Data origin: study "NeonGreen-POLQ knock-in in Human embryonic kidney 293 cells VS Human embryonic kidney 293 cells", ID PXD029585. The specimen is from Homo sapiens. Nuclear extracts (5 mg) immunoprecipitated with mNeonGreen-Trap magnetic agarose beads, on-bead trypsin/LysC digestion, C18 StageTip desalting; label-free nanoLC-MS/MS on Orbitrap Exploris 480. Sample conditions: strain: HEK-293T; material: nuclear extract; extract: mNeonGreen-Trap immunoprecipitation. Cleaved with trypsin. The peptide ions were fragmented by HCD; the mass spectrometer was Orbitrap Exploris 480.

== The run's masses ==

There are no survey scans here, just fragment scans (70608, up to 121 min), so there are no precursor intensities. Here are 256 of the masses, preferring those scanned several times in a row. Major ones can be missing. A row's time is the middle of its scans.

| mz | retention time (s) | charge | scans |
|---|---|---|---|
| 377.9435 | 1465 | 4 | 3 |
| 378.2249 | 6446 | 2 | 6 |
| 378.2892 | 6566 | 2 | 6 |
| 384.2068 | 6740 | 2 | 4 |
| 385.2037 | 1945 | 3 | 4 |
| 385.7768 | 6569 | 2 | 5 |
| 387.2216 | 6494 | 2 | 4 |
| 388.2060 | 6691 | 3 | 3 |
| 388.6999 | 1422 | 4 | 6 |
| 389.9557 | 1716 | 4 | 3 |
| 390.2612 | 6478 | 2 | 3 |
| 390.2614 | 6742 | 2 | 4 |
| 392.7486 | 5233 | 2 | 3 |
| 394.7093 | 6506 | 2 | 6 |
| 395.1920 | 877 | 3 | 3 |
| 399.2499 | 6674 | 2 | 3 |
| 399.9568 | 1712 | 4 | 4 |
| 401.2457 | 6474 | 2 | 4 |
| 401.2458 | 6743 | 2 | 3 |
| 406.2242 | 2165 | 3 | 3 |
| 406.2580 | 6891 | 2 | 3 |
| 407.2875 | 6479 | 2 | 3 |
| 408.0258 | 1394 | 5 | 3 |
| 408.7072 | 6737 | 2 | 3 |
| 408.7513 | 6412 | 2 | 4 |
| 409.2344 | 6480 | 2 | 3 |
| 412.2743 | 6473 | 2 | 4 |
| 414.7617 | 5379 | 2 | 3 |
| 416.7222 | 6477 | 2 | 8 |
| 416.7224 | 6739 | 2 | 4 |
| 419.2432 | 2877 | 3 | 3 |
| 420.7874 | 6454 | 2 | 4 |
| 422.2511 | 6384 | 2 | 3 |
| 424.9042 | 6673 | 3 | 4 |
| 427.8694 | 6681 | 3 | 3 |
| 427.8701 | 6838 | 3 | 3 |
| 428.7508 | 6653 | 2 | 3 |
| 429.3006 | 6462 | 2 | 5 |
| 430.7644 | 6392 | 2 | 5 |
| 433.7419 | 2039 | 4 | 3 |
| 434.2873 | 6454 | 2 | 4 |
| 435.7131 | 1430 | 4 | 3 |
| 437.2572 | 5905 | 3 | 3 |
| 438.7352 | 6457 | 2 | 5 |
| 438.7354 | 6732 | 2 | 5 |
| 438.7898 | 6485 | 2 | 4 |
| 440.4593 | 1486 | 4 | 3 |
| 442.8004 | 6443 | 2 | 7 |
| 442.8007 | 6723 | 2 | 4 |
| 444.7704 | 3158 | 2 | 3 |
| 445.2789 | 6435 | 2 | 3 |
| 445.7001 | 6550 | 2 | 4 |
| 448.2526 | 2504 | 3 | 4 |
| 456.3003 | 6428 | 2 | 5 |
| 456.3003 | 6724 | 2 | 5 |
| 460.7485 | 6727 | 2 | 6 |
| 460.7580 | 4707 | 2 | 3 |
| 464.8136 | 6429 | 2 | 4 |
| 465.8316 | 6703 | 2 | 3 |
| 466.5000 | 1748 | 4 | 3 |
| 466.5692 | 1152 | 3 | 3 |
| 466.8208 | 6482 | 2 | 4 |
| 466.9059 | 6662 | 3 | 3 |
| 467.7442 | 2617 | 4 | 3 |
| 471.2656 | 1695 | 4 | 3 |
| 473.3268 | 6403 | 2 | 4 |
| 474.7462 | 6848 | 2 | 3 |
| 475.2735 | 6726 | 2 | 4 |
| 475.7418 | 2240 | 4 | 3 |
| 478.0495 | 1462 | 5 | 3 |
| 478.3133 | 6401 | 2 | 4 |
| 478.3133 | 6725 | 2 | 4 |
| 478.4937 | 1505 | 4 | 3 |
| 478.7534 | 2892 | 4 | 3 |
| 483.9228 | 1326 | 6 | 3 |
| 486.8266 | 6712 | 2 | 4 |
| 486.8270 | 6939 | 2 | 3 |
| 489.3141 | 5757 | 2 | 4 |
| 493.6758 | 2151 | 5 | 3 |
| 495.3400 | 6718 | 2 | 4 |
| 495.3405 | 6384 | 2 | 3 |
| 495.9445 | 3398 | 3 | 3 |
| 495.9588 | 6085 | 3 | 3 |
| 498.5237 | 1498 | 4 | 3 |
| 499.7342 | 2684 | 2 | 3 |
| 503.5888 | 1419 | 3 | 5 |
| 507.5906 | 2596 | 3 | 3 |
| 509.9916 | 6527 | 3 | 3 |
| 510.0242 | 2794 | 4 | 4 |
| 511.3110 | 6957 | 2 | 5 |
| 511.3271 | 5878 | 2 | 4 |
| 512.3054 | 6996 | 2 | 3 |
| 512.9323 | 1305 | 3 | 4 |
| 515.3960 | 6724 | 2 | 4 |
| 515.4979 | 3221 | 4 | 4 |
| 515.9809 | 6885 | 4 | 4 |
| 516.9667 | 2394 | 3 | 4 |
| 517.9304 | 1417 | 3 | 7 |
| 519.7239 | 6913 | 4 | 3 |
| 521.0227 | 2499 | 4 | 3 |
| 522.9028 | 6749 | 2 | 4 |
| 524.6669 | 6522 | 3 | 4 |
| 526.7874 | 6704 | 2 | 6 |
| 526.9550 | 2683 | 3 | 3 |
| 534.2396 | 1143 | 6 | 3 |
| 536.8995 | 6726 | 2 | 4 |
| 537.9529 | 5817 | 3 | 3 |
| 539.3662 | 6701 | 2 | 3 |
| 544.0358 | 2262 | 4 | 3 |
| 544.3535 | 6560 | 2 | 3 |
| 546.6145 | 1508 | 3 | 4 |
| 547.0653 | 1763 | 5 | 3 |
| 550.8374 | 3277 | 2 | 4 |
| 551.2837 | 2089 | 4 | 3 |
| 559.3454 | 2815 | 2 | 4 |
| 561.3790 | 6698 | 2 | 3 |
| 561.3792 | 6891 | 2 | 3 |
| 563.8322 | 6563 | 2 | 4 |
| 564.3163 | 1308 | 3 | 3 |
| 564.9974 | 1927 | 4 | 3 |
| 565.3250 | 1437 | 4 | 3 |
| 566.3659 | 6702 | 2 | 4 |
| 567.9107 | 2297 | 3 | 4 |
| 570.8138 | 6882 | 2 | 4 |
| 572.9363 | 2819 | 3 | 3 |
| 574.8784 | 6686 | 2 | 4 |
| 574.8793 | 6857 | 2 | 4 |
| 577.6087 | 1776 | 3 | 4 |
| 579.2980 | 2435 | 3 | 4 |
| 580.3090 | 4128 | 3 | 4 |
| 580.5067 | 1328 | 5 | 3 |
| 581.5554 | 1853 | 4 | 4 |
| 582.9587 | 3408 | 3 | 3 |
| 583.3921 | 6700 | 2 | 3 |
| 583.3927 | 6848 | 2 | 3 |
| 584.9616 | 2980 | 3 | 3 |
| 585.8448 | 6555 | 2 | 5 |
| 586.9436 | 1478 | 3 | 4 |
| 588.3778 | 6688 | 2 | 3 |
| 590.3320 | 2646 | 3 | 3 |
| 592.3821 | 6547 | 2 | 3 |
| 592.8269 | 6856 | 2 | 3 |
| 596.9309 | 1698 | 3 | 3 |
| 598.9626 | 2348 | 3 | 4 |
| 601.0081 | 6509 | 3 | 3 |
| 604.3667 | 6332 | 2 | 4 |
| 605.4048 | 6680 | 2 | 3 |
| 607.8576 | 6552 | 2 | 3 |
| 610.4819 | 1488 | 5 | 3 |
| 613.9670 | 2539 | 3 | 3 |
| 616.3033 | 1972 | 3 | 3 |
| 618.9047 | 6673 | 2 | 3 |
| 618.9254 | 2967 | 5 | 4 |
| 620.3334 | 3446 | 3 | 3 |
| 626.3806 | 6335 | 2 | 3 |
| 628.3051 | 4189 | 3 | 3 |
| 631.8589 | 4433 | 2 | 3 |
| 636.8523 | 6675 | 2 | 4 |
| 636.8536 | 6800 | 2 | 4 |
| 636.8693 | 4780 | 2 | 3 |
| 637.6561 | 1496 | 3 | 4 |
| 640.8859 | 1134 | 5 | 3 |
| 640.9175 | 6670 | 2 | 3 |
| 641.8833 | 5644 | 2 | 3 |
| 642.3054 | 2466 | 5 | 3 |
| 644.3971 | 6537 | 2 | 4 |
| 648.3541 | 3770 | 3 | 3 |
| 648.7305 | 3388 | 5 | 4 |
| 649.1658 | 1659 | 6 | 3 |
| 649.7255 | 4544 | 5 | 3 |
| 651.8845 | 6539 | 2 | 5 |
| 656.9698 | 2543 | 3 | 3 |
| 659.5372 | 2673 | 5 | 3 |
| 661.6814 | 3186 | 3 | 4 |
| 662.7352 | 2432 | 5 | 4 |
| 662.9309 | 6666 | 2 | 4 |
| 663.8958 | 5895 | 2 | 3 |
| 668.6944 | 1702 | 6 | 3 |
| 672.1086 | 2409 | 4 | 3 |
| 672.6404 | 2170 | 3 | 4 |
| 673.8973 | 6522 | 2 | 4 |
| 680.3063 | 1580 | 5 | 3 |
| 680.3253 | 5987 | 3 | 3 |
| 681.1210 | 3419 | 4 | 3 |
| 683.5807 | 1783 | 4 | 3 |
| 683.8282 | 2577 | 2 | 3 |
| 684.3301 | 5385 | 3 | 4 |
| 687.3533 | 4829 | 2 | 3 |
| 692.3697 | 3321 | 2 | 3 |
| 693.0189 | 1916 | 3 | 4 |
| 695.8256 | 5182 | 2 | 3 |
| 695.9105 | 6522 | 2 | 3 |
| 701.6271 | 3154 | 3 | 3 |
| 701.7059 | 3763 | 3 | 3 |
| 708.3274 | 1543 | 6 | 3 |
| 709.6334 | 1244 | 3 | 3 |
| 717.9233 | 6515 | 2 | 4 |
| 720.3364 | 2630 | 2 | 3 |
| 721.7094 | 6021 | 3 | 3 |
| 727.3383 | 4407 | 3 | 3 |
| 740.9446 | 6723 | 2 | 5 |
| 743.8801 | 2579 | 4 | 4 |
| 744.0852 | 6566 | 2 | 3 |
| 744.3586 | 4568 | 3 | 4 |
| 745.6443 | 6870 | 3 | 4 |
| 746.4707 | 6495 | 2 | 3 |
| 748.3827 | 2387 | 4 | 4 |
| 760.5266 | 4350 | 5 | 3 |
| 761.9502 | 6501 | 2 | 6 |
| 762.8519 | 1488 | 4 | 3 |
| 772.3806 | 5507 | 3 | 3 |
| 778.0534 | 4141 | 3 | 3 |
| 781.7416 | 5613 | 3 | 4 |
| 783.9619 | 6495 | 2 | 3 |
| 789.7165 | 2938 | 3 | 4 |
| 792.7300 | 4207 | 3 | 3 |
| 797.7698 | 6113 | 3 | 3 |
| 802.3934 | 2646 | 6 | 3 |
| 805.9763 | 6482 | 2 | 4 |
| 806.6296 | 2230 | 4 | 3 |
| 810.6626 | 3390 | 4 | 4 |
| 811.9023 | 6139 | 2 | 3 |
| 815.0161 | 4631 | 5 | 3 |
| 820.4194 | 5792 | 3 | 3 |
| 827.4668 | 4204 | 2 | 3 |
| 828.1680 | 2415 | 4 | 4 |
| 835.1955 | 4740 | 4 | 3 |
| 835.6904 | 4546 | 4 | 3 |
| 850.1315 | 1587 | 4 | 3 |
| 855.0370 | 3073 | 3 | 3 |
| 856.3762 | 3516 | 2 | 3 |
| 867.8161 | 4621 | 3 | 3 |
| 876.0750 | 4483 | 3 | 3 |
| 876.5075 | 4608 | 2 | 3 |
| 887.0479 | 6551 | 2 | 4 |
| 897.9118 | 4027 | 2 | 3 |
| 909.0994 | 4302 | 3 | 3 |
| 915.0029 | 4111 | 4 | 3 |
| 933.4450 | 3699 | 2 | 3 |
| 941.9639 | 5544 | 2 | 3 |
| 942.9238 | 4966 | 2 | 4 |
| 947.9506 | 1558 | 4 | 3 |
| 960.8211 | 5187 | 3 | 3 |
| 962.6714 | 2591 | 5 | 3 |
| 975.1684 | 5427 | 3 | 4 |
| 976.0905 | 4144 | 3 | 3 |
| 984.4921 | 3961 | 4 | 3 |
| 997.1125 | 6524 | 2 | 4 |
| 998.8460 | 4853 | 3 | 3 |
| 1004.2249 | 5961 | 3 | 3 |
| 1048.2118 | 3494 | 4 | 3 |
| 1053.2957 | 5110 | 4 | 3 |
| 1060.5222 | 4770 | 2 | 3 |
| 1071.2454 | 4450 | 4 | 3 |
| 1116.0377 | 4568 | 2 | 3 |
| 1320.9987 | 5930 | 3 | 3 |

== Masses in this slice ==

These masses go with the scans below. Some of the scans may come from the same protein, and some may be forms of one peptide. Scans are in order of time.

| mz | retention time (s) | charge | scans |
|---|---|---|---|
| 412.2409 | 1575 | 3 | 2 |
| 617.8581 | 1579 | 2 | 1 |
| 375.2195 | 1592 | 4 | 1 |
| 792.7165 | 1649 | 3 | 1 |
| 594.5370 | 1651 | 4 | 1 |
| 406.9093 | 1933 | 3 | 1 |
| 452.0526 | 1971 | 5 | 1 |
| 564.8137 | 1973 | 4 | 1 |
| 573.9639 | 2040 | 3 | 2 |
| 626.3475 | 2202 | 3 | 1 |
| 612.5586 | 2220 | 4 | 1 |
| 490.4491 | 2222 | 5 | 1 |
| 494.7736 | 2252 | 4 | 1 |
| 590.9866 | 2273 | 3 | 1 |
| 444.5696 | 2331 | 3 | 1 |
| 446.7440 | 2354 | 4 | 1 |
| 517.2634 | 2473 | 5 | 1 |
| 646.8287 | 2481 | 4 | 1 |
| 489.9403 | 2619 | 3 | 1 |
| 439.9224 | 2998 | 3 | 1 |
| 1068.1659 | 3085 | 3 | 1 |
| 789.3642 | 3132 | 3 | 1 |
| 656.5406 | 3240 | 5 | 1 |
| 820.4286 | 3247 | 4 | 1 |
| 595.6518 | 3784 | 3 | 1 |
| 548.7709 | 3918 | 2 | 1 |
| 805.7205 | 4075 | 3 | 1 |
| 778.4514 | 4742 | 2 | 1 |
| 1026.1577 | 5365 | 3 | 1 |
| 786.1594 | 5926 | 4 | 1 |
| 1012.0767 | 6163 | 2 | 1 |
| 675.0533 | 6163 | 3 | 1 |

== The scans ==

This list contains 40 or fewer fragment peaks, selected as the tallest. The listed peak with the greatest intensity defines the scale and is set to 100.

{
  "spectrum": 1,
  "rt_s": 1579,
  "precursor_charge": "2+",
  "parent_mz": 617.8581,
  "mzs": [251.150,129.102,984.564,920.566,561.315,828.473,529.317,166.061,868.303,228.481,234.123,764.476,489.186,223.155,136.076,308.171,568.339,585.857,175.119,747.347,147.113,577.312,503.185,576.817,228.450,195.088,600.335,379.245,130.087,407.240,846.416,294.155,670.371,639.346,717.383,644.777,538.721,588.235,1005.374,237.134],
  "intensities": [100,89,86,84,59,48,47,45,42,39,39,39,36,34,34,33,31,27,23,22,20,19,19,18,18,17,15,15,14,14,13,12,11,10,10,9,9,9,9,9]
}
Proposed sequence: LHGVPRPLAM(ox)K
Estimated probability: 99%
Other candidates: -
From: Transcription factor GATA-6 (GATA6, Q92908) (or a close relative)
Fragment annotation: {"b2": 251.150, "y1-H2O": 129.102, "y9": 984.564, "y9-CH4SO": 920.566, "y10++": 561.315, "y7": 828.473, "y10-CH4SO++": 529.317, "y7-CH4SO": 764.476, "a2": 223.155, "b3": 308.171, "prec-CH4SO++": 585.857, "y1": 147.113, "a4": 379.245, "y1-NH3": 130.087, "b4": 407.240, "int. HGV": 294.155}

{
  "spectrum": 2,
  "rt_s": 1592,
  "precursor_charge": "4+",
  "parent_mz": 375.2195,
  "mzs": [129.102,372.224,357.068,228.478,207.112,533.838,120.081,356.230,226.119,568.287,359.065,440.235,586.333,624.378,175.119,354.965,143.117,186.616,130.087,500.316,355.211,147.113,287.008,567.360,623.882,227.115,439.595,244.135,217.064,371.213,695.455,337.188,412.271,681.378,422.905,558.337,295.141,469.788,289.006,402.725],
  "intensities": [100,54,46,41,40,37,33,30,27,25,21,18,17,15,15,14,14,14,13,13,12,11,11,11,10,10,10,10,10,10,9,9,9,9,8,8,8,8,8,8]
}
Proposed sequence: M(ox)NGLSRPLIKPQK
Estimated probability: 90%
Other candidates: -
From: Transcription factor GATA-6 (GATA6, Q92908)
Fragment annotation: {"y1-H2O": 129.102, "y3": 372.224, "y9++": 533.838, "y9+++": 356.230, "y3++": 186.616, "y1-NH3": 130.087, "y4": 500.316, "y1": 147.113, "y7++": 412.271}

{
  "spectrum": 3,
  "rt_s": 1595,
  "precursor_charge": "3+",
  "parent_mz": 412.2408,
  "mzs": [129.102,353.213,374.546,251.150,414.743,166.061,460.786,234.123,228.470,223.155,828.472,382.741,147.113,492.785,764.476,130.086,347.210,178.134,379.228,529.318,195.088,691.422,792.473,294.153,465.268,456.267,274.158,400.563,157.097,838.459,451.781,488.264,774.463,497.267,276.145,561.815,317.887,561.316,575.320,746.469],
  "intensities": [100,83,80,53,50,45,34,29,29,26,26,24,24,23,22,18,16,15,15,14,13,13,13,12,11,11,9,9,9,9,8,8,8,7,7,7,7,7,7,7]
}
Same neutral mass as scan 1, in a different charge state and at about the same time. Recurring here: that scan's b2, y1, y7 and y10++.
Proposed sequence: LHGVPRPLAM(ox)K
Estimated probability: 99%
Other candidates: -
From: Transcription factor GATA-6 (GATA6, Q92908) (or a close relative)
Fragment annotation: {"y1-H2O": 129.102, "y10+++": 374.546, "b2": 251.150, "y7++": 414.743, "y9-CH4SO++": 460.786, "a2": 223.155, "y7": 828.472, "y7-CH4SO++": 382.741, "y1": 147.113, "y9++": 492.785, "y7-CH4SO": 764.476, "y1-NH3": 130.086, "b7++": 379.228, "y10-CH4SO++": 529.318, "y2": 294.153, "y10++ 13C": 561.815, "y10++": 561.316, "y5": 575.320}

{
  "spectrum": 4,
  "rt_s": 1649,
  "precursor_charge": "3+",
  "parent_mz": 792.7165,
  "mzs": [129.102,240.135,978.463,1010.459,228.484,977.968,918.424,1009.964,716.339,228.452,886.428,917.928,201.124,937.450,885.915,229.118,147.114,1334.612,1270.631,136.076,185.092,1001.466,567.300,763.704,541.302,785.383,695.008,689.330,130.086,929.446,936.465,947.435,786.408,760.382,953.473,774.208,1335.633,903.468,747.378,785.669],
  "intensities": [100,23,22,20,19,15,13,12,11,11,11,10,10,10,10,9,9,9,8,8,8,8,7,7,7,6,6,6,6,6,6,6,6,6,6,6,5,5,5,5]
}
Proposed sequence: VEKPSPSTTNPHM(ox)NQSSNYLK picked at isotope +1
Estimated probability: 90%
Other candidates: -
From: Ligand-dependent nuclear receptor-interacting factor 1 (LRIF1, Q5T3J3)
Fragment annotation: {"y1-H2O": 129.102, "y18-CH4SO++ 13C": 978.463, "y18++ 13C": 1010.459, "y18-CH4SO++": 977.968, "y16++ 13C": 918.424, "y18++": 1009.964, "y16++": 917.928, "a2": 201.124, "b2": 229.118, "y1": 147.114, "y11": 1334.612, "y11-CH4SO": 1270.631, "Imm-Y": 136.076, "y18-NH3++": 1001.466, "b5": 541.302, "y1-NH3": 130.086, "y8": 953.473}

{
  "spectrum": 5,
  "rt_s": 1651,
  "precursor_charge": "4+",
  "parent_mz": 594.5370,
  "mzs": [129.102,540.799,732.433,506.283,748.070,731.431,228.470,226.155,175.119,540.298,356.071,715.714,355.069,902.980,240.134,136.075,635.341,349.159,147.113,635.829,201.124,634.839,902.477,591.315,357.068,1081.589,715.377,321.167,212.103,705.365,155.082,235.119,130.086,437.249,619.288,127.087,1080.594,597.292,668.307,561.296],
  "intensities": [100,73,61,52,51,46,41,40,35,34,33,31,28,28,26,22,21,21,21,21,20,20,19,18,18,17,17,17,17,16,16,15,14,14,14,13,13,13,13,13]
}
Proposed sequence: VEKPSPSTTNPHM(ox)NQSSNYLK
Estimated probability: 60%
Other candidates: another sequence or form - 40%
From: Ligand-dependent nuclear receptor-interacting factor 1 (LRIF1, Q5T3J3), if the peptide is right
Fragment annotation: {"y1-H2O": 129.102, "Imm-Y": 136.075, "y1": 147.113, "a2": 201.124, "y1-NH3": 130.086, "y10++": 619.288}

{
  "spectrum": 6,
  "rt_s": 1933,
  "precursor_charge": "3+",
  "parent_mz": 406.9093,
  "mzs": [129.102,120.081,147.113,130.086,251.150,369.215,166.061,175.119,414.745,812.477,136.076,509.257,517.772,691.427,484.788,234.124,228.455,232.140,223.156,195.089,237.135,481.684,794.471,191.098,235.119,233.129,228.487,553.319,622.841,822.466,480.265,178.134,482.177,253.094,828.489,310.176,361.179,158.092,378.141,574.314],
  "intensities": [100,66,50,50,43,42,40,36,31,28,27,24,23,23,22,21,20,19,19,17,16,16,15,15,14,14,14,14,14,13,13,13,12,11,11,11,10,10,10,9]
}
Against scan 3, the neutral mass is about 15.99 Da lighter. Shared peaks include scan 3's b2 and y1. Moved by the same mass, divided by the ion's charge: scan 3's y7 to 812.477, y9++ to 484.788, y10++ to 553.319, y10+++ to 369.215.
Proposed sequence: LHGVPRPLAMK
Estimated probability: 90%
Other candidates: -
From: Transcription factor GATA-6 (GATA6, Q92908) (or a close relative)
Fragment annotation: {"y1-H2O": 129.102, "y1": 147.113, "y1-NH3": 130.086, "b2": 251.150, "y10+++": 369.215, "y7": 812.477, "y9++": 484.788, "a2": 223.156, "y10++": 553.319}

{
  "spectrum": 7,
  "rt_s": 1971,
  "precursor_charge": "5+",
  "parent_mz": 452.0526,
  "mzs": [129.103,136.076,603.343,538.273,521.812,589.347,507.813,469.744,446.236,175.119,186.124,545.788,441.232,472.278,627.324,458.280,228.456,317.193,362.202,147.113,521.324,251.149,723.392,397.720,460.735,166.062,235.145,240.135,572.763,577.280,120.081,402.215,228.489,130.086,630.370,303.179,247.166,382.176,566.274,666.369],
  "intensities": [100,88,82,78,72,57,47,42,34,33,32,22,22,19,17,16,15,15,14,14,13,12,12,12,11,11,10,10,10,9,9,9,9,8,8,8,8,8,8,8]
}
Proposed sequence: SYLRRPAVVYIGSAGKPHER
Estimated probability: 99%
Other candidates: -
From: Probable ATP-dependent RNA helicase DDX23 (DDX23, Q9BUQ8)
Fragment annotation: {"Imm-Y": 136.076, "b10++": 603.343, "y4": 538.273, "b9++": 521.812, "y9++": 469.744, "y1": 175.119, "int. GK": 186.124, "y8++": 441.232, "b8++": 472.278, "y6++": 362.202, "y6": 723.392, "y7++": 397.720, "y9-H2O++": 460.735, "y5": 666.369}

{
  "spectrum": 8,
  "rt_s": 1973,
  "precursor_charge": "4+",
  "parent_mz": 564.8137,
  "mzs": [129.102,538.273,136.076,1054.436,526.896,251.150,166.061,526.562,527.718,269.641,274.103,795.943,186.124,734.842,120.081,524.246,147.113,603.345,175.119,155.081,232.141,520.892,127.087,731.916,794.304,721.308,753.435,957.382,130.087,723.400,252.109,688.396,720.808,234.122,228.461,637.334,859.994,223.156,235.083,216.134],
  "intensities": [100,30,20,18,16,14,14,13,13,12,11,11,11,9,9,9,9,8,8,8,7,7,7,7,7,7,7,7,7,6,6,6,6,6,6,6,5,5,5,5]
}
The same neutral mass as scan 7, at another charge and at about the same time. Recurring here: that scan's b10++, y1, y4 and y6.
Proposed sequence: SYLRRPAVVYIGSAGKPHER
Estimated probability: 90%
Other candidates: -
From: Probable ATP-dependent RNA helicase DDX23 (DDX23, Q9BUQ8)
Fragment annotation: {"y4": 538.273, "Imm-Y": 136.076, "y4++": 269.641, "b15++": 795.943, "b10++": 603.345, "y1": 175.119, "b13++": 731.916, "y6": 723.400, "b12++": 688.396, "b16++": 859.994}

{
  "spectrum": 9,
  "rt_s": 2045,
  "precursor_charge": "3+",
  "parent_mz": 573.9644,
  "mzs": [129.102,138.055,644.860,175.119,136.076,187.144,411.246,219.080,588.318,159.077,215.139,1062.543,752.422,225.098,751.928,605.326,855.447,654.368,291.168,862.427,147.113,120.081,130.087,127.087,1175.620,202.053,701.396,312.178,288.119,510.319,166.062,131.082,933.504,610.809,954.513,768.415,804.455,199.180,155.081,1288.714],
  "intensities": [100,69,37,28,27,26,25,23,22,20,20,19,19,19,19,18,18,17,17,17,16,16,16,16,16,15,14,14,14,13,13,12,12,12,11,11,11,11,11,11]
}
Proposed sequence: TGEVLHEVSNGSVVHR
Estimated probability: 99%
Other candidates: -
From: Zinc finger MYM-type protein 3 (ZMYM3, Q14202)
Fragment annotation: {"y1": 175.119, "y3": 411.246, "b2": 159.077, "y8": 855.447, "y6": 654.368, "y2": 312.178, "b3": 288.119, "y4": 510.319, "a2": 131.082, "y11++": 610.809, "y9": 954.513, "y7": 768.415}

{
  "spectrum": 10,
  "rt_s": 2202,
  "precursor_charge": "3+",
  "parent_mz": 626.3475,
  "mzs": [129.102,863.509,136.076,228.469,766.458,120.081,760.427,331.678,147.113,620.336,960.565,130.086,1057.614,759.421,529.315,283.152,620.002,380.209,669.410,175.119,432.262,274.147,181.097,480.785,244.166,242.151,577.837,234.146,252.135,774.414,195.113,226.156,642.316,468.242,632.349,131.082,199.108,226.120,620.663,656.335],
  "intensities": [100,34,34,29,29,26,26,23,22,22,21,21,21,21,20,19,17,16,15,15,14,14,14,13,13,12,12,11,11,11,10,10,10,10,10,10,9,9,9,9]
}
Proposed sequence: SAPTAPTPPPPPPPATPRK
Estimated probability: 85%
Other candidates: another sequence or form - 15%
From: Zinc finger MYM-type protein 3 (ZMYM3, Q14202)
Fragment annotation: {"y1-H2O": 129.102, "y8": 863.509, "y7": 766.458, "y1": 147.113, "prec-H2O+++": 620.336, "y9": 960.565, "y1-NH3": 130.086, "y10": 1057.614, "y10++": 529.315, "y6": 669.410, "y8++": 432.262, "y9++": 480.785, "y4-H2O++": 242.151, "y11++": 577.837, "int. PTAPT": 468.242, "a2": 131.082, "prec-NH3+++": 620.663}

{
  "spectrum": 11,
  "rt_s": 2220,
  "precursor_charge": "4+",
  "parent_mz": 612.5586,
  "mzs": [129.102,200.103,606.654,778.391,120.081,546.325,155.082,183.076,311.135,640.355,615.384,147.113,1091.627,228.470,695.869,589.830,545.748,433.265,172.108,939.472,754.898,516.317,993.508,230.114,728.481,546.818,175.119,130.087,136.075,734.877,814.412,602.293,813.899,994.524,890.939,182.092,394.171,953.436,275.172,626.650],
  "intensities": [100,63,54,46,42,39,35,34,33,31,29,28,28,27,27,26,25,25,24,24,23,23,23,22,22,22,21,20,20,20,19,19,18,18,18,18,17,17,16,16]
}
Proposed sequence: AQLQEPGPASGTESAHFLRAHSR
Estimated probability: 90%
Other candidates: -
From: Enkurin domain-containing protein 1 (ENKD1, Q9H0I2)
Fragment annotation: {"b2": 200.103, "y14++": 778.391, "Imm-F": 120.081, "b2-NH3": 183.076, "a2": 172.108, "y18++": 939.472, "y1": 175.119, "y13++": 734.877, "y17++": 890.939, "b2-H2O": 182.092, "y18+++": 626.650}

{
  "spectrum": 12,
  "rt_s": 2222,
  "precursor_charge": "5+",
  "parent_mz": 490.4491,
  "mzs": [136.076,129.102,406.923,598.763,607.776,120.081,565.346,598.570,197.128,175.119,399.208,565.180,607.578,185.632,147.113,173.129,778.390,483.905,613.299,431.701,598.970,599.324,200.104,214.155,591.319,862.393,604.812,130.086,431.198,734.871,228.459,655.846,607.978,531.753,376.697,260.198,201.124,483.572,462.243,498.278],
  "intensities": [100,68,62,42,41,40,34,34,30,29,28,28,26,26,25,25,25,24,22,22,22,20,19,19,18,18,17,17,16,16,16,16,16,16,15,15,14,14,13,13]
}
Proposed sequence: AQLQEPGPASGTESAHFLRAHSR picked at isotope +1
Estimated probability: 90%
Other candidates: -
From: Enkurin domain-containing protein 1 (ENKD1, Q9H0I2)
Fragment annotation: {"Imm-F": 120.081, "y1": 175.119, "y3": 399.208, "y14++": 778.390, "b2": 200.104, "y10++": 591.319, "y13++": 734.871, "y11++": 655.846}

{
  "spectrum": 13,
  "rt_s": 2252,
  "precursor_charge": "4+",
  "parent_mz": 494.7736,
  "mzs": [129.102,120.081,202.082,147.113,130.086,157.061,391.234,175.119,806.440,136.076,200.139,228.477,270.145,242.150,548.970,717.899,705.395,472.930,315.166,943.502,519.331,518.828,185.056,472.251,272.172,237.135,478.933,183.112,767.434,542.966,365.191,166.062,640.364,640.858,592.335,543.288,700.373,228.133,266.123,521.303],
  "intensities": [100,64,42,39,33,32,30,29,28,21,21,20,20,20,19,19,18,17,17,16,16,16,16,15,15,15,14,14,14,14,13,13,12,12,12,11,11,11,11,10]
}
Proposed sequence: SNLQVHQIIHTGEKPFK
Estimated probability: 99%
Other candidates: -
From: Zinc finger protein 235 (ZNF235, Q14590)
Fragment annotation: {"y1-H2O": 129.102, "Imm-F": 120.081, "b2": 202.082, "y1": 147.113, "y1-NH3": 130.086, "y3": 391.234, "y7": 806.440, "int. NL-CO": 200.139, "int. LQ": 242.150, "y12++": 717.899, "y6": 705.395, "b3": 315.166, "y8": 943.502, "y4": 519.331, "b2-NH3": 185.056, "y8++": 472.251, "int. VH": 237.135, "y12+++": 478.933, "y13++": 767.434, "int. QVH": 365.191, "y11-H2O++": 640.364, "y11-NH3++": 640.858, "y15+++": 592.335, "int. NL": 228.133, "int. HQ": 266.123}

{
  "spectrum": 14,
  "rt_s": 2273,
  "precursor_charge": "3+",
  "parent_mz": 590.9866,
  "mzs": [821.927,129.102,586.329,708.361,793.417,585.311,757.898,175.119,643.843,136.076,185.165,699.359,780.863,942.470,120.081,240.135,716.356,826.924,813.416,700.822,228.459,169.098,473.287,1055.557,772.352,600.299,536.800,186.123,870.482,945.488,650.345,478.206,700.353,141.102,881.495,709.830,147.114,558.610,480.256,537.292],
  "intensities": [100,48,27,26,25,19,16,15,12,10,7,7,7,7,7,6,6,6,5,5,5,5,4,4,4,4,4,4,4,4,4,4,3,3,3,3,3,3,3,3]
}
Proposed sequence: KGAVEDVISRNEIQGR
Estimated probability: 99%
Other candidates: -
From: NF-kappa-B-repressing factor (NKRF, O15226)
Fragment annotation: {"y15++": 821.927, "y10++": 586.329, "y12++": 708.361, "y14++": 793.417, "b11++": 585.311, "y13++": 757.898, "y1": 175.119, "y11++": 643.843, "b7": 699.359, "y8-NH3": 942.470, "b3-H2O++": 120.081, "b3-NH3": 240.135, "y6": 716.356, "y15-NH3++": 813.416, "b2-NH3": 169.098, "y4": 473.287, "y9-NH3": 1055.557, "b6": 600.299, "y9++": 536.800, "b2": 186.123, "y8++": 480.256}

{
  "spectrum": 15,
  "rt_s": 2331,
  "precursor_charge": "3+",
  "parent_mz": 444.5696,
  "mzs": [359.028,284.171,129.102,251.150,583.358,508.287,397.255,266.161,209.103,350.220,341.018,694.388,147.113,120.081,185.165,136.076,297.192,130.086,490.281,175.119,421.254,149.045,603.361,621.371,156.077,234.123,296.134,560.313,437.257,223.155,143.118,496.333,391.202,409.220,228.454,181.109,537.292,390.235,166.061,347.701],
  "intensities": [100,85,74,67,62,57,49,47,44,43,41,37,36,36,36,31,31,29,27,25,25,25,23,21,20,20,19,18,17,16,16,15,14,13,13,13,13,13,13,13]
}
Proposed sequence: TLHETVNFSGVK
Estimated probability: 60%
Other candidates: another sequence or form - 40%
From: Zinc finger MYM-type protein 2 (ZMYM2, Q9UBW7), if the peptide is right
Fragment annotation: {"y1-H2O": 129.102, "y1": 147.113, "Imm-F": 120.081, "y1-NH3": 130.086, "y4": 390.235}

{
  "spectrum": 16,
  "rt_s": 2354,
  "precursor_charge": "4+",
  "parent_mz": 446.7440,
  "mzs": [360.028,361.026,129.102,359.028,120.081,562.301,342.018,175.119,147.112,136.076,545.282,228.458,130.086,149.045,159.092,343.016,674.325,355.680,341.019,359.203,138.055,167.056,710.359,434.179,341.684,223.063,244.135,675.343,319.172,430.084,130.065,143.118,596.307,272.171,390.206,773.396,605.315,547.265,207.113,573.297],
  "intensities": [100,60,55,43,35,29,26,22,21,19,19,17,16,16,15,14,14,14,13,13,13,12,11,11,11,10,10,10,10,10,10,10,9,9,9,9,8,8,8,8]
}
Proposed sequence: VSSRLEHLEKELSEK
Estimated probability: 90%
Other candidates: -
From: Kinesin-like protein KIF7 (KIF7, Q2M1P5)
Fragment annotation: {"y1-H2O": 129.102, "y14+++": 562.301, "y1": 147.112, "y1-NH3": 130.086, "b5++": 272.171, "y5": 605.315, "b4-NH3++": 207.113}

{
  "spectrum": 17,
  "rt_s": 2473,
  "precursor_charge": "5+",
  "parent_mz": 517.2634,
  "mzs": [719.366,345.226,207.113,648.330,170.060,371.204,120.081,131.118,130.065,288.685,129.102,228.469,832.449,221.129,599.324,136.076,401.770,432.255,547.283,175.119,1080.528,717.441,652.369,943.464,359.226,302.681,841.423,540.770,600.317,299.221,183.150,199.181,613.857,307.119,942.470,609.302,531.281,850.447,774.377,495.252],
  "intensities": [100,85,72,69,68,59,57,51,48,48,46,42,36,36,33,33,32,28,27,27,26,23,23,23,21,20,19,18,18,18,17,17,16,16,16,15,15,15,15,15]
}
Proposed sequence: SFNQSSHLYAHLPIHTGEKPYR
Estimated probability: 60%
Other candidates: another sequence or form - 40%
From: Zinc finger protein 235 (ZNF235, Q14590), if the peptide is right
Fragment annotation: {"a2": 207.113, "Imm-F": 120.081, "y14-H2O++": 832.449, "y10++": 599.324, "Imm-Y": 136.076, "y1": 175.119, "y7": 850.447}
Probable co-eluting peptide: HGKAPILIATDVASR, charge 3, m/z 516.97; its peaks: y4 432.255, y5 547.283, y6 648.330, b7 717.441, y7 719.366

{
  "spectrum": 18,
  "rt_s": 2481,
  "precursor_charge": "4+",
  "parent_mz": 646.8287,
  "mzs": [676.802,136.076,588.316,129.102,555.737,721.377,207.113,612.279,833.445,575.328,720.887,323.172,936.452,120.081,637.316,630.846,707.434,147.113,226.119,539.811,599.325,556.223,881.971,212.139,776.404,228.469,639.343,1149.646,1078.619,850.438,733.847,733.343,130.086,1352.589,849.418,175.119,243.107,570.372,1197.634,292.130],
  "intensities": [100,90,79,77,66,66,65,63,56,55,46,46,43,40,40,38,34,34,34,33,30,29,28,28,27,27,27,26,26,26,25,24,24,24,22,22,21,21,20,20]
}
Proposed sequence: SFNQSSHLYAHLPIHTGEKPYR picked at isotope +2
Estimated probability: 60%
Other candidates: another sequence or form - 40%
From: Zinc finger protein 235 (ZNF235, Q14590), if the peptide is right
Fragment annotation: {"Imm-Y": 136.076, "a2": 207.113, "Imm-F": 120.081, "y10++": 599.325, "y7": 850.438, "b13-NH3++ 13C": 733.847, "b13-NH3++": 733.343, "y1": 175.119, "y10": 1197.634}

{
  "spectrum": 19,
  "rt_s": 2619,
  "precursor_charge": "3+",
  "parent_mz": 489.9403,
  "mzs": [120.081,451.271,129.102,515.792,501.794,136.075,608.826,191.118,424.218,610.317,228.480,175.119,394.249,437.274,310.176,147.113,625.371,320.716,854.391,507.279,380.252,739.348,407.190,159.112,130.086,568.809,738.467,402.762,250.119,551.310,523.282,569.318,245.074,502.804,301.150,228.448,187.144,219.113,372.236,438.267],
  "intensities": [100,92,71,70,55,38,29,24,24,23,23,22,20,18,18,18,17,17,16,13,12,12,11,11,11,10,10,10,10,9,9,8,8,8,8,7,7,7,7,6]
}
Proposed sequence: AFISSSHLTVHIR
Estimated probability: 99%
Other candidates: -
From: Zinc finger protein 699 (ZNF699, Q32M78)
Fragment annotation: {"Imm-F": 120.081, "a2": 191.118, "y1": 175.119, "y5": 625.371, "y10++": 568.809, "y6": 738.467, "b2": 219.113, "y7++": 438.267}

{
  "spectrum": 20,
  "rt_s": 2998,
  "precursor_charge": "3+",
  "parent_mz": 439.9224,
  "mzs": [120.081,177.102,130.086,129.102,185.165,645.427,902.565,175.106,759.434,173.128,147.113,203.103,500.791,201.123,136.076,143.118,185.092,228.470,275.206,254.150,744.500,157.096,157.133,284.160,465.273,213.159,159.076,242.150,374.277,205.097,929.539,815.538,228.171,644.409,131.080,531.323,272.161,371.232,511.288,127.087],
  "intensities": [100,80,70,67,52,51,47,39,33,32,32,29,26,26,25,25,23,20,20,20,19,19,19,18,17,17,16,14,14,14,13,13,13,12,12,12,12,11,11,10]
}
Proposed sequence: GFIAGIDLKQQK
Estimated probability: 99%
Other candidates: -
From: Probable ATP-dependent RNA helicase DDX23 (DDX23, Q9BUQ8)
Fragment annotation: {"Imm-F": 120.081, "a2": 177.102, "y1-NH3": 130.086, "y1-H2O": 129.102, "y6": 759.434, "y1": 147.113, "y9++": 500.791, "y8++": 465.273, "int. IAG": 242.150, "b2": 205.097, "y8": 929.539, "y5": 644.409, "y4": 531.323}
Probable co-eluting peptide: TTVISAVGTIVKK, charge 3, m/z 439.61; its peaks: b2 203.103, y2 275.206, y3 374.277, y6 645.427, y7 744.500, y8 815.538, y9 902.565

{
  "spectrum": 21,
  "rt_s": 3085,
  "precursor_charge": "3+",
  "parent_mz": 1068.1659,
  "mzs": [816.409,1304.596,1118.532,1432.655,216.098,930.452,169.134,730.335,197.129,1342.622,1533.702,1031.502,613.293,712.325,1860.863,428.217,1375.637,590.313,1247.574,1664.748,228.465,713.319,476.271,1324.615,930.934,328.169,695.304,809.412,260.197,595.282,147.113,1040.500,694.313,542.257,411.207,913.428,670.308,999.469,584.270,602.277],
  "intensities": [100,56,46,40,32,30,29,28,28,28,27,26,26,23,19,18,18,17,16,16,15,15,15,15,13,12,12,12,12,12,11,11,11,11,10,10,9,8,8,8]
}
Proposed sequence: NTSPTTQPTASGAGAPVMTGAGESTNPENSELK
Estimated probability: 99%
Other candidates: -
From: Transcription factor GATA-6 (GATA6, Q92908)
Fragment annotation: {"y7": 816.409, "y12": 1304.596, "y10": 1118.532, "y14": 1432.655, "b2": 216.098, "y8": 930.452, "int. PV-CO": 169.134, "b7": 730.335, "int. PV": 197.129, "b15": 1342.622, "y15": 1533.702, "y9": 1031.502, "b7-H2O": 712.325, "y18": 1860.863, "int. PTTQ": 428.217, "y13": 1375.637, "y5": 590.313, "y11": 1247.574, "y16": 1664.748, "y4": 476.271, "b15-H2O": 1324.615, "y18++": 930.934, "int. PVM": 328.169, "y2": 260.197, "y1": 147.113, "y8-NH3": 913.428, "int. PENSEL": 670.308, "b10": 999.469, "b6-H2O": 584.270, "b6": 602.277}

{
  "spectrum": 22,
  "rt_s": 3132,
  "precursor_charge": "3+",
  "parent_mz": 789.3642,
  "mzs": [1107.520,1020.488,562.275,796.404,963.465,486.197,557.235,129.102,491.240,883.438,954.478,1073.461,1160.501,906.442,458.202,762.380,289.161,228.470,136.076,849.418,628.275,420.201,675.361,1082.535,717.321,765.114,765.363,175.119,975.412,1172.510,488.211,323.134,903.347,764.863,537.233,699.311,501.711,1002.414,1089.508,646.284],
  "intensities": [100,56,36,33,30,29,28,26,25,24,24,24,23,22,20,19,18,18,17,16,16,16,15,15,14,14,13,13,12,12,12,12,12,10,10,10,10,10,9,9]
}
Proposed sequence: EPGGYAAAGSGGAGGVSGGGSSLAAMGGR
Estimated probability: 99%
Other candidates: -
From: Transcription factor GATA-6 (GATA6, Q92908)
Fragment annotation: {"y13": 1107.520, "y12": 1020.488, "y6": 562.275, "y11": 963.465, "b5-H2O": 486.197, "b6-H2O": 557.235, "y5": 491.240, "b15": 1160.501, "y10": 906.442, "y3": 289.161, "Imm-Y": 136.076, "y9": 849.418, "b7-H2O": 628.275, "y4": 420.201, "y7": 675.361, "b8": 717.321, "y1": 175.119, "b12": 975.412, "b4-H2O": 323.134, "b8-H2O": 699.311, "y13-H2O": 1089.508, "b7": 646.284}

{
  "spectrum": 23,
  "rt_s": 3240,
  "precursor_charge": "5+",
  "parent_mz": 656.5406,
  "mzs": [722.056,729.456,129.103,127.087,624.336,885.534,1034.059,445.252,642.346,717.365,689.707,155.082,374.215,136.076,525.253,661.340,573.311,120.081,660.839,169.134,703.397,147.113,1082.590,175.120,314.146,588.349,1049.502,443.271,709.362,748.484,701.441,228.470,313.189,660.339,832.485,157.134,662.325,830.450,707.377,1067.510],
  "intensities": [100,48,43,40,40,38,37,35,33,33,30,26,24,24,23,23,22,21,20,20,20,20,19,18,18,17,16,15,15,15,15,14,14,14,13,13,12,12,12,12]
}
Proposed sequence: QAILESPVSSCPPELANHPDAQHKPGTILTK
Estimated probability: 60%
Other candidates: another sequence or form - 40%
From: Probable ATP-dependent RNA helicase DDX23 (DDX23, Q9BUQ8), if the peptide is right
Fragment annotation: {"y20+++": 722.056, "y7": 729.456, "y1-H2O": 129.103, "b6-H2O": 624.336, "y19++": 1034.059, "b6": 642.346, "y19+++": 689.707, "y13++": 703.397, "y1": 147.113, "y20++": 1082.590, "y11-H2O++": 588.349, "b3": 313.189, "int. PELANH": 662.325}

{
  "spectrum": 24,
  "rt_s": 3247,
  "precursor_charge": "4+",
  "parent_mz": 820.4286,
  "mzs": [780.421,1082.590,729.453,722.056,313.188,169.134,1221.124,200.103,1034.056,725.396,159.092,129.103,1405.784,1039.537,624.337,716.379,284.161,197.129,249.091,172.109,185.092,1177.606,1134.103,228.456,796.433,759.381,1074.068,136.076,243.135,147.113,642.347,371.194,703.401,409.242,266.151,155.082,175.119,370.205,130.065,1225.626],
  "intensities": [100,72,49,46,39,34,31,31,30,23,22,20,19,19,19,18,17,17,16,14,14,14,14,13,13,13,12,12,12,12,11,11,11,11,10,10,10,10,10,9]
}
Proposed sequence: QAILESPVSSCPPELANHPDAQHKPGTILTK
Estimated probability: 90%
Other candidates: -
From: Probable ATP-dependent RNA helicase DDX23 (DDX23, Q9BUQ8)
Fragment annotation: {"y20++": 1082.590, "y7": 729.453, "y20+++": 722.056, "b3": 313.188, "int. PV-CO": 169.134, "y23++": 1221.124, "b2": 200.103, "y19++": 1034.056, "y1-H2O": 129.103, "y13": 1405.784, "b6-H2O": 624.337, "int. SPV": 284.161, "int. PV": 197.129, "a2": 172.109, "int. SP": 185.092, "y22++": 1177.606, "y21++": 1134.103, "y20-NH3++": 1074.068, "int. LE": 243.135, "y1": 147.113, "b6": 642.347, "int. SPVS": 371.194, "y13++": 703.401, "b4-NH3": 409.242, "int. SPV-H2O": 266.151, "int. PG": 155.082}

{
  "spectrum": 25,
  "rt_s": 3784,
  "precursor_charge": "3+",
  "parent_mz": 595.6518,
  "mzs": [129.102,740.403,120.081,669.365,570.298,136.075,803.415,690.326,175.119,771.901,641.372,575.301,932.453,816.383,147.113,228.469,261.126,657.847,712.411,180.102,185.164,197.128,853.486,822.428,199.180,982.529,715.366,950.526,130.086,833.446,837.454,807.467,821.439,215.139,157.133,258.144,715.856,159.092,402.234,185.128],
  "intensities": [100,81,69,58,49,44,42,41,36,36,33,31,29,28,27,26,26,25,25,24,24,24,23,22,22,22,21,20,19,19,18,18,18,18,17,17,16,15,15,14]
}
Proposed sequence: RENLGVALEIDGLEEK
Estimated probability: 99%
Other candidates: -
From: Coiled-coil domain-containing protein 167 (CCDC167, Q9P0B6)
Fragment annotation: {"y1-H2O": 129.102, "b7": 740.403, "b6": 669.365, "b5": 570.298, "y7": 803.415, "y6": 690.326, "a6": 641.372, "y5": 575.301, "y8": 932.453, "y1": 147.113, "a7": 712.411, "b8": 853.486, "b9": 982.529, "y1-NH3": 130.086, "y2-H2O": 258.144}

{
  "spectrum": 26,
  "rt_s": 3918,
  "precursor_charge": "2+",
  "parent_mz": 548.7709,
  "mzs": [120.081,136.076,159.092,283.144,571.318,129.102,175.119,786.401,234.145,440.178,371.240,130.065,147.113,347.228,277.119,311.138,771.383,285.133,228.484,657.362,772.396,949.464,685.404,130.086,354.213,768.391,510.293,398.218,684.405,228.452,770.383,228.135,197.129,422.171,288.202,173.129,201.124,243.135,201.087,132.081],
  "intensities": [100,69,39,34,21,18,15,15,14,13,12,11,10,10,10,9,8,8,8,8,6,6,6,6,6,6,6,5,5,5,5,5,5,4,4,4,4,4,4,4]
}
Proposed sequence: FYEFYLSK
Estimated probability: 99%
Other candidates: -
From: Zinc finger MYM-type protein 3 (ZMYM3, Q14202)
Fragment annotation: {"Imm-F": 120.081, "Imm-Y": 136.076, "a2": 283.144, "y1-H2O": 129.102, "y6": 786.401, "y2": 234.145, "b3": 440.178, "y1": 147.113, "y3": 347.228, "int. EF": 277.119, "b2": 311.138, "y5": 657.362, "y7": 949.464, "y1-NH3": 130.086, "y6-H2O": 768.391, "y4": 510.293, "b3-H2O": 422.171, "int. LS-CO": 173.129, "int. LS": 201.124}
Probable co-eluting peptide: FHLATAEWIAEPVR, charge 3, m/z 547.29; its peaks: y1 175.119, b2 285.133, y3 371.240, b3 398.218, y5 571.318, y6 684.405, b7 770.383

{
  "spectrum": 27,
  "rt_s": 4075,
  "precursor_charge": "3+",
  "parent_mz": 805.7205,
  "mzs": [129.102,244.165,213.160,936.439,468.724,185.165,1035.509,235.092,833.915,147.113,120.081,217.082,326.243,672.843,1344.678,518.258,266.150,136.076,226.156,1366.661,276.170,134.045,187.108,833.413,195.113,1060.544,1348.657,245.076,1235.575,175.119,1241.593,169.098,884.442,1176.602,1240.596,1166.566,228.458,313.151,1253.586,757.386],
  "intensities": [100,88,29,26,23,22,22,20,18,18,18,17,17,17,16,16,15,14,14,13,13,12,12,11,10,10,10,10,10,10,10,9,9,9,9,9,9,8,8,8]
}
Proposed sequence: VLLVKDIYDKDNYELDEDTD
Estimated probability: 60%
Other candidates: another sequence or form - 40%
From: Zinc finger MYM-type protein 2 (ZMYM2, Q9UBW7), if the peptide is right
Fragment annotation: {"b2": 213.160, "a2": 185.165, "y2": 235.092, "y2-H2O": 217.082, "b3": 326.243, "Imm-Y": 136.076, "y1": 134.045}

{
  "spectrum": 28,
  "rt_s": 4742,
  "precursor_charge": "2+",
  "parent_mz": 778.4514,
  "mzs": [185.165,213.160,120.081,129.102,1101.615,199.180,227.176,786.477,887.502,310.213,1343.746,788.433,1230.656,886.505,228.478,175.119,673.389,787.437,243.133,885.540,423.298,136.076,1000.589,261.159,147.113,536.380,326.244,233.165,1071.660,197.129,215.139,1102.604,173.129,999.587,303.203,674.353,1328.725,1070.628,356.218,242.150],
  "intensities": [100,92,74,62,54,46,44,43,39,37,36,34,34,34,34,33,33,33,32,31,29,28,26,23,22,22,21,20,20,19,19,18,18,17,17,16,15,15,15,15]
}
Proposed sequence: VILESEVIAEAVGVK
Estimated probability: 99%
Other candidates: -
From: NF-kappa-B-repressing factor (NKRF, O15226)
Fragment annotation: {"a2": 185.165, "b2": 213.160, "y1-H2O": 129.102, "y11": 1101.615, "y8": 786.477, "y13": 1343.746, "y12": 1230.656, "y7": 673.389, "y9": 885.540, "y1": 147.113, "b3": 326.244, "y3": 303.203, "int. ILE": 356.218}

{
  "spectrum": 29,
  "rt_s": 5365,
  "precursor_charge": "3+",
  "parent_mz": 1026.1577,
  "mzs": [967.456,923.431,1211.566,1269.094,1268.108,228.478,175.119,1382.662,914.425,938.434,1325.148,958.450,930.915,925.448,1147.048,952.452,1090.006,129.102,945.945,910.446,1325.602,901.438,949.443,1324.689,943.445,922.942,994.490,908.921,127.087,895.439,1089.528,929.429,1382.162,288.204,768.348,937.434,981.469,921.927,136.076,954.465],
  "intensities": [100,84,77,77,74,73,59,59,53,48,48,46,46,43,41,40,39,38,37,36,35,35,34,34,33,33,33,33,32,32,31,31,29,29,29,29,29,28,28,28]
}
Proposed sequence: GPSADLLEDLSESRECVNCGSIQTPLWR picked at isotope +1
Estimated probability: 90%
Other candidates: -
From: Transcription factor GATA-6 (GATA6, Q92908)
Fragment annotation: {"y21++": 1211.566, "y22++": 1268.108, "y1": 175.119, "y24++ 13C": 1382.662, "b18++": 958.450, "y20++": 1147.048, "b18-H2O++": 949.443, "a2": 127.087, "y19++": 1089.528, "y24++": 1382.162}

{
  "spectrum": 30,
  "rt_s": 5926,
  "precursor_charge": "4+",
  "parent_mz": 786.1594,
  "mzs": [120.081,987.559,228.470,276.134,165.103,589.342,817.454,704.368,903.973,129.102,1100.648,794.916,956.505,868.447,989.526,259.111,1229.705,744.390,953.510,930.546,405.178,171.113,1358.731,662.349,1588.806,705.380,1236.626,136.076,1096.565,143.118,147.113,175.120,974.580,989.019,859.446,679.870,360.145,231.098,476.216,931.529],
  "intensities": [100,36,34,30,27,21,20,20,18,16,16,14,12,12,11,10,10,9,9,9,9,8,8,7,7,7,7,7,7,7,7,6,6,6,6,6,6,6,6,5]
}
Proposed sequence: FQEAVTFKDVAVAFTEEELGLLDSAQRK
Estimated probability: 99%
Other candidates: -
From: Zinc finger protein 235 (ZNF235, Q14590)
Fragment annotation: {"Imm-F": 120.081, "y9": 987.559, "b2": 276.134, "y5": 589.342, "y7": 817.454, "y6": 704.368, "y16++": 903.973, "y1-H2O": 129.102, "y10": 1100.648, "y14++": 794.916, "y15++": 868.447, "y18++ 13C": 989.526, "b2-NH3": 259.111, "y13++": 744.390, "y17++": 953.510, "y8": 930.546, "b3": 405.178, "int. AV": 171.113, "y12": 1358.731, "y14": 1588.806, "b11": 1236.626, "int. AV-CO": 143.118, "y1": 147.113, "y18++": 989.019, "y15-H2O++": 859.446, "y12++": 679.870, "int. TE": 231.098, "b4": 476.216}

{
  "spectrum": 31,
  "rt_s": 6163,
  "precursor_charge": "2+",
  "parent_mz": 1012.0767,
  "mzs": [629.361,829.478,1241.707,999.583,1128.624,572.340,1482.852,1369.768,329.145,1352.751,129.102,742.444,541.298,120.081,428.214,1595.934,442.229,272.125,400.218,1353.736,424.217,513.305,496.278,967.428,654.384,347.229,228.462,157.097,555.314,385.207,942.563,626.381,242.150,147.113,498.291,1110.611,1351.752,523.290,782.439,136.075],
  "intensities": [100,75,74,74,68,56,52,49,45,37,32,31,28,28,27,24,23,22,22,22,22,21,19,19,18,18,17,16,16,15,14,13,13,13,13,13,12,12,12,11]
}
Proposed sequence: GVGDVLLQLEGISLGPGASLK
Estimated probability: 99%
Other candidates: -
From: Enkurin domain-containing protein 1 (ENKD1, Q9H0I2)
Fragment annotation: {"y7": 629.361, "y9": 829.478, "y13": 1241.707, "y11": 999.583, "y12": 1128.624, "y6": 572.340, "y15": 1482.852, "y14": 1369.768, "b4": 329.145, "y14-NH3": 1352.751, "a2": 129.102, "y8": 742.444, "b6": 541.298, "b5": 428.214, "y16": 1595.934, "int. VGD": 272.125, "a5": 400.218, "a6": 513.305, "b7": 654.384, "y3": 347.229, "b2": 157.097, "y6-NH3": 555.314, "int. GDVL": 385.207, "y10": 942.563, "int. LQ": 242.150, "y1": 147.113, "y12-H2O": 1110.611, "y14-H2O": 1351.752, "b6-H2O": 523.290, "b8": 782.439}

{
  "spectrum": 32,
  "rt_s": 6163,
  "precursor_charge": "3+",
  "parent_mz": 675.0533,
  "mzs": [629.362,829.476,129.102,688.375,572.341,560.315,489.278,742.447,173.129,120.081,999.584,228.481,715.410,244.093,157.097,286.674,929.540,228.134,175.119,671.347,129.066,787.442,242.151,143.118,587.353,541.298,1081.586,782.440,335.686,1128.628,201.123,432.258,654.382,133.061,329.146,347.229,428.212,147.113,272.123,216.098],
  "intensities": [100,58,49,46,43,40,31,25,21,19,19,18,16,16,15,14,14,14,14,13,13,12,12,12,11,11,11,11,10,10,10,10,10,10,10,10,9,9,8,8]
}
Same neutral mass as scan 31, in a different charge state and at about the same time. Shared peaks include that scan's y1, y3, y6, y7, y8, y9, y11 and y12.
Proposed sequence: GVGDVLLQLEGISLGPGASLK
Estimated probability: 99%
Other candidates: -
From: Enkurin domain-containing protein 1 (ENKD1, Q9H0I2)
Fragment annotation: {"y7": 629.362, "y9": 829.476, "a2": 129.102, "y6": 572.341, "y8": 742.447, "y11": 999.584, "b2": 157.097, "y6++": 286.674, "int. GA": 129.066, "int. LQ": 242.151, "b6": 541.298, "b11": 1081.586, "b8": 782.440, "y12": 1128.628, "y4-NH3++": 201.123, "b7": 654.382, "b4": 329.146, "y3": 347.229, "b5": 428.212, "y1": 147.113, "int. VGD": 272.123, "int. GAS": 216.098}

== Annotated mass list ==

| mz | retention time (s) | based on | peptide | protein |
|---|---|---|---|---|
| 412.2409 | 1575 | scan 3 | LHGVPRPLAM(ox)K | GATA6 (or a close relative) |
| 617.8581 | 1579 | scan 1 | LHGVPRPLAM(ox)K | GATA6 (or a close relative) |
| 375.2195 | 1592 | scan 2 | M(ox)NGLSRPLIKPQK | GATA6 |
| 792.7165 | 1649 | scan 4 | VEKPSPSTTNPHM(ox)NQSSNYLK picked at isotope +1 | LRIF1 |
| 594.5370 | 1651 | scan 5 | VEKPSPSTTNPHM(ox)NQSSNYLK (uncertain) | LRIF1, if the peptide is right |
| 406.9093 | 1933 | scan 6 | LHGVPRPLAMK | GATA6 (or a close relative) |
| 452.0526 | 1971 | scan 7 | SYLRRPAVVYIGSAGKPHER | DDX23 |
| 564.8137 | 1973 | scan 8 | SYLRRPAVVYIGSAGKPHER | DDX23 |
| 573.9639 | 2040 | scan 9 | TGEVLHEVSNGSVVHR | ZMYM3 |
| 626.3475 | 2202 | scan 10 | SAPTAPTPPPPPPPATPRK | ZMYM3 |
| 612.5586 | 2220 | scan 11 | AQLQEPGPASGTESAHFLRAHSR | ENKD1 |
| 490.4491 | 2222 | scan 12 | AQLQEPGPASGTESAHFLRAHSR picked at isotope +1 | ENKD1 |
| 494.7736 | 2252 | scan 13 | SNLQVHQIIHTGEKPFK | ZNF235 |
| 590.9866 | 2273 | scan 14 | KGAVEDVISRNEIQGR | NKRF |
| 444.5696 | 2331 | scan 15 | TLHETVNFSGVK (uncertain) | ZMYM2, if the peptide is right |
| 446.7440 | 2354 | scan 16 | VSSRLEHLEKELSEK | KIF7 |
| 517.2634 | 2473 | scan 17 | SFNQSSHLYAHLPIHTGEKPYR (uncertain) | ZNF235, if the peptide is right |
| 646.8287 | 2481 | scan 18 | SFNQSSHLYAHLPIHTGEKPYR picked at isotope +2 (uncertain) | ZNF235, if the peptide is right |
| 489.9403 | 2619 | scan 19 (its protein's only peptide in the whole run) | AFISSSHLTVHIR | ZNF699 (rests on one peptide) |
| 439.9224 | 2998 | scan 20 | GFIAGIDLKQQK | DDX23 |
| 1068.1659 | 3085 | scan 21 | NTSPTTQPTASGAGAPVMTGAGESTNPENSELK | GATA6 |
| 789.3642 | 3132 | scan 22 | EPGGYAAAGSGGAGGVSGGGSSLAAMGGR | GATA6 |
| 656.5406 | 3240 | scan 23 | QAILESPVSSCPPELANHPDAQHKPGTILTK (uncertain) | DDX23, if the peptide is right |
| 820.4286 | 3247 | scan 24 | QAILESPVSSCPPELANHPDAQHKPGTILTK | DDX23 |
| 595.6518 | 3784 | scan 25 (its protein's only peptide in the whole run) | RENLGVALEIDGLEEK | CCDC167 (rests on one peptide) |
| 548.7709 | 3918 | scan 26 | FYEFYLSK | ZMYM3 |
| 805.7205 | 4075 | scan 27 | VLLVKDIYDKDNYELDEDTD (uncertain) | ZMYM2, if the peptide is right |
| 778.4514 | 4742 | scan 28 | VILESEVIAEAVGVK | NKRF |
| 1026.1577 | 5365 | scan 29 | GPSADLLEDLSESRECVNCGSIQTPLWR picked at isotope +1 | GATA6 |
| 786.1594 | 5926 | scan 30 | FQEAVTFKDVAVAFTEEELGLLDSAQRK | ZNF235 |
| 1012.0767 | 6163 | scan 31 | GVGDVLLQLEGISLGPGASLK | ENKD1 |
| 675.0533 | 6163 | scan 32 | GVGDVLLQLEGISLGPGASLK | ENKD1 |

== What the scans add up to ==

- Scans 1, 2, 3, 6, 21, 22 and 29: 5 peptides of Transcription factor GATA-6 (GATA6, Q92908). These scans cover residues 278-306, 375-402, 420-432, 474-484 and 529-561 of its 595 residues. 1 of the peptides could also come from a close relative.
- Scans 7, 8, 20 and 24: 3 peptides of Probable ATP-dependent RNA helicase DDX23 (DDX23, Q9BUQ8). These scans cover residues 302-313, 619-638 and 781-811 of its 820 residues. Scan 23 may belong here too.
- Scans 9, 10 and 26: 3 peptides of Zinc finger MYM-type protein 3 (ZMYM3, Q14202). These scans cover residues 415-430, 811-829 and 1299-1306 of its 1370 residues.
- Scans 11, 12, 31 and 32: 2 peptides of Enkurin domain-containing protein 1 (ENKD1, Q9H0I2). These scans cover residues 73-93 and 148-170 of its 346 residues.
- Scans 13 and 30: 2 peptides of Zinc finger protein 235 (ZNF235, Q14590). These scans cover residues 4-31 and 640-656 of its 738 residues. Scans 17 and 18 may belong here too.
- Scans 14 and 28: 2 peptides of NF-kappa-B-repressing factor (NKRF, O15226). These scans cover residues 482-496 and 524-539 of its 690 residues.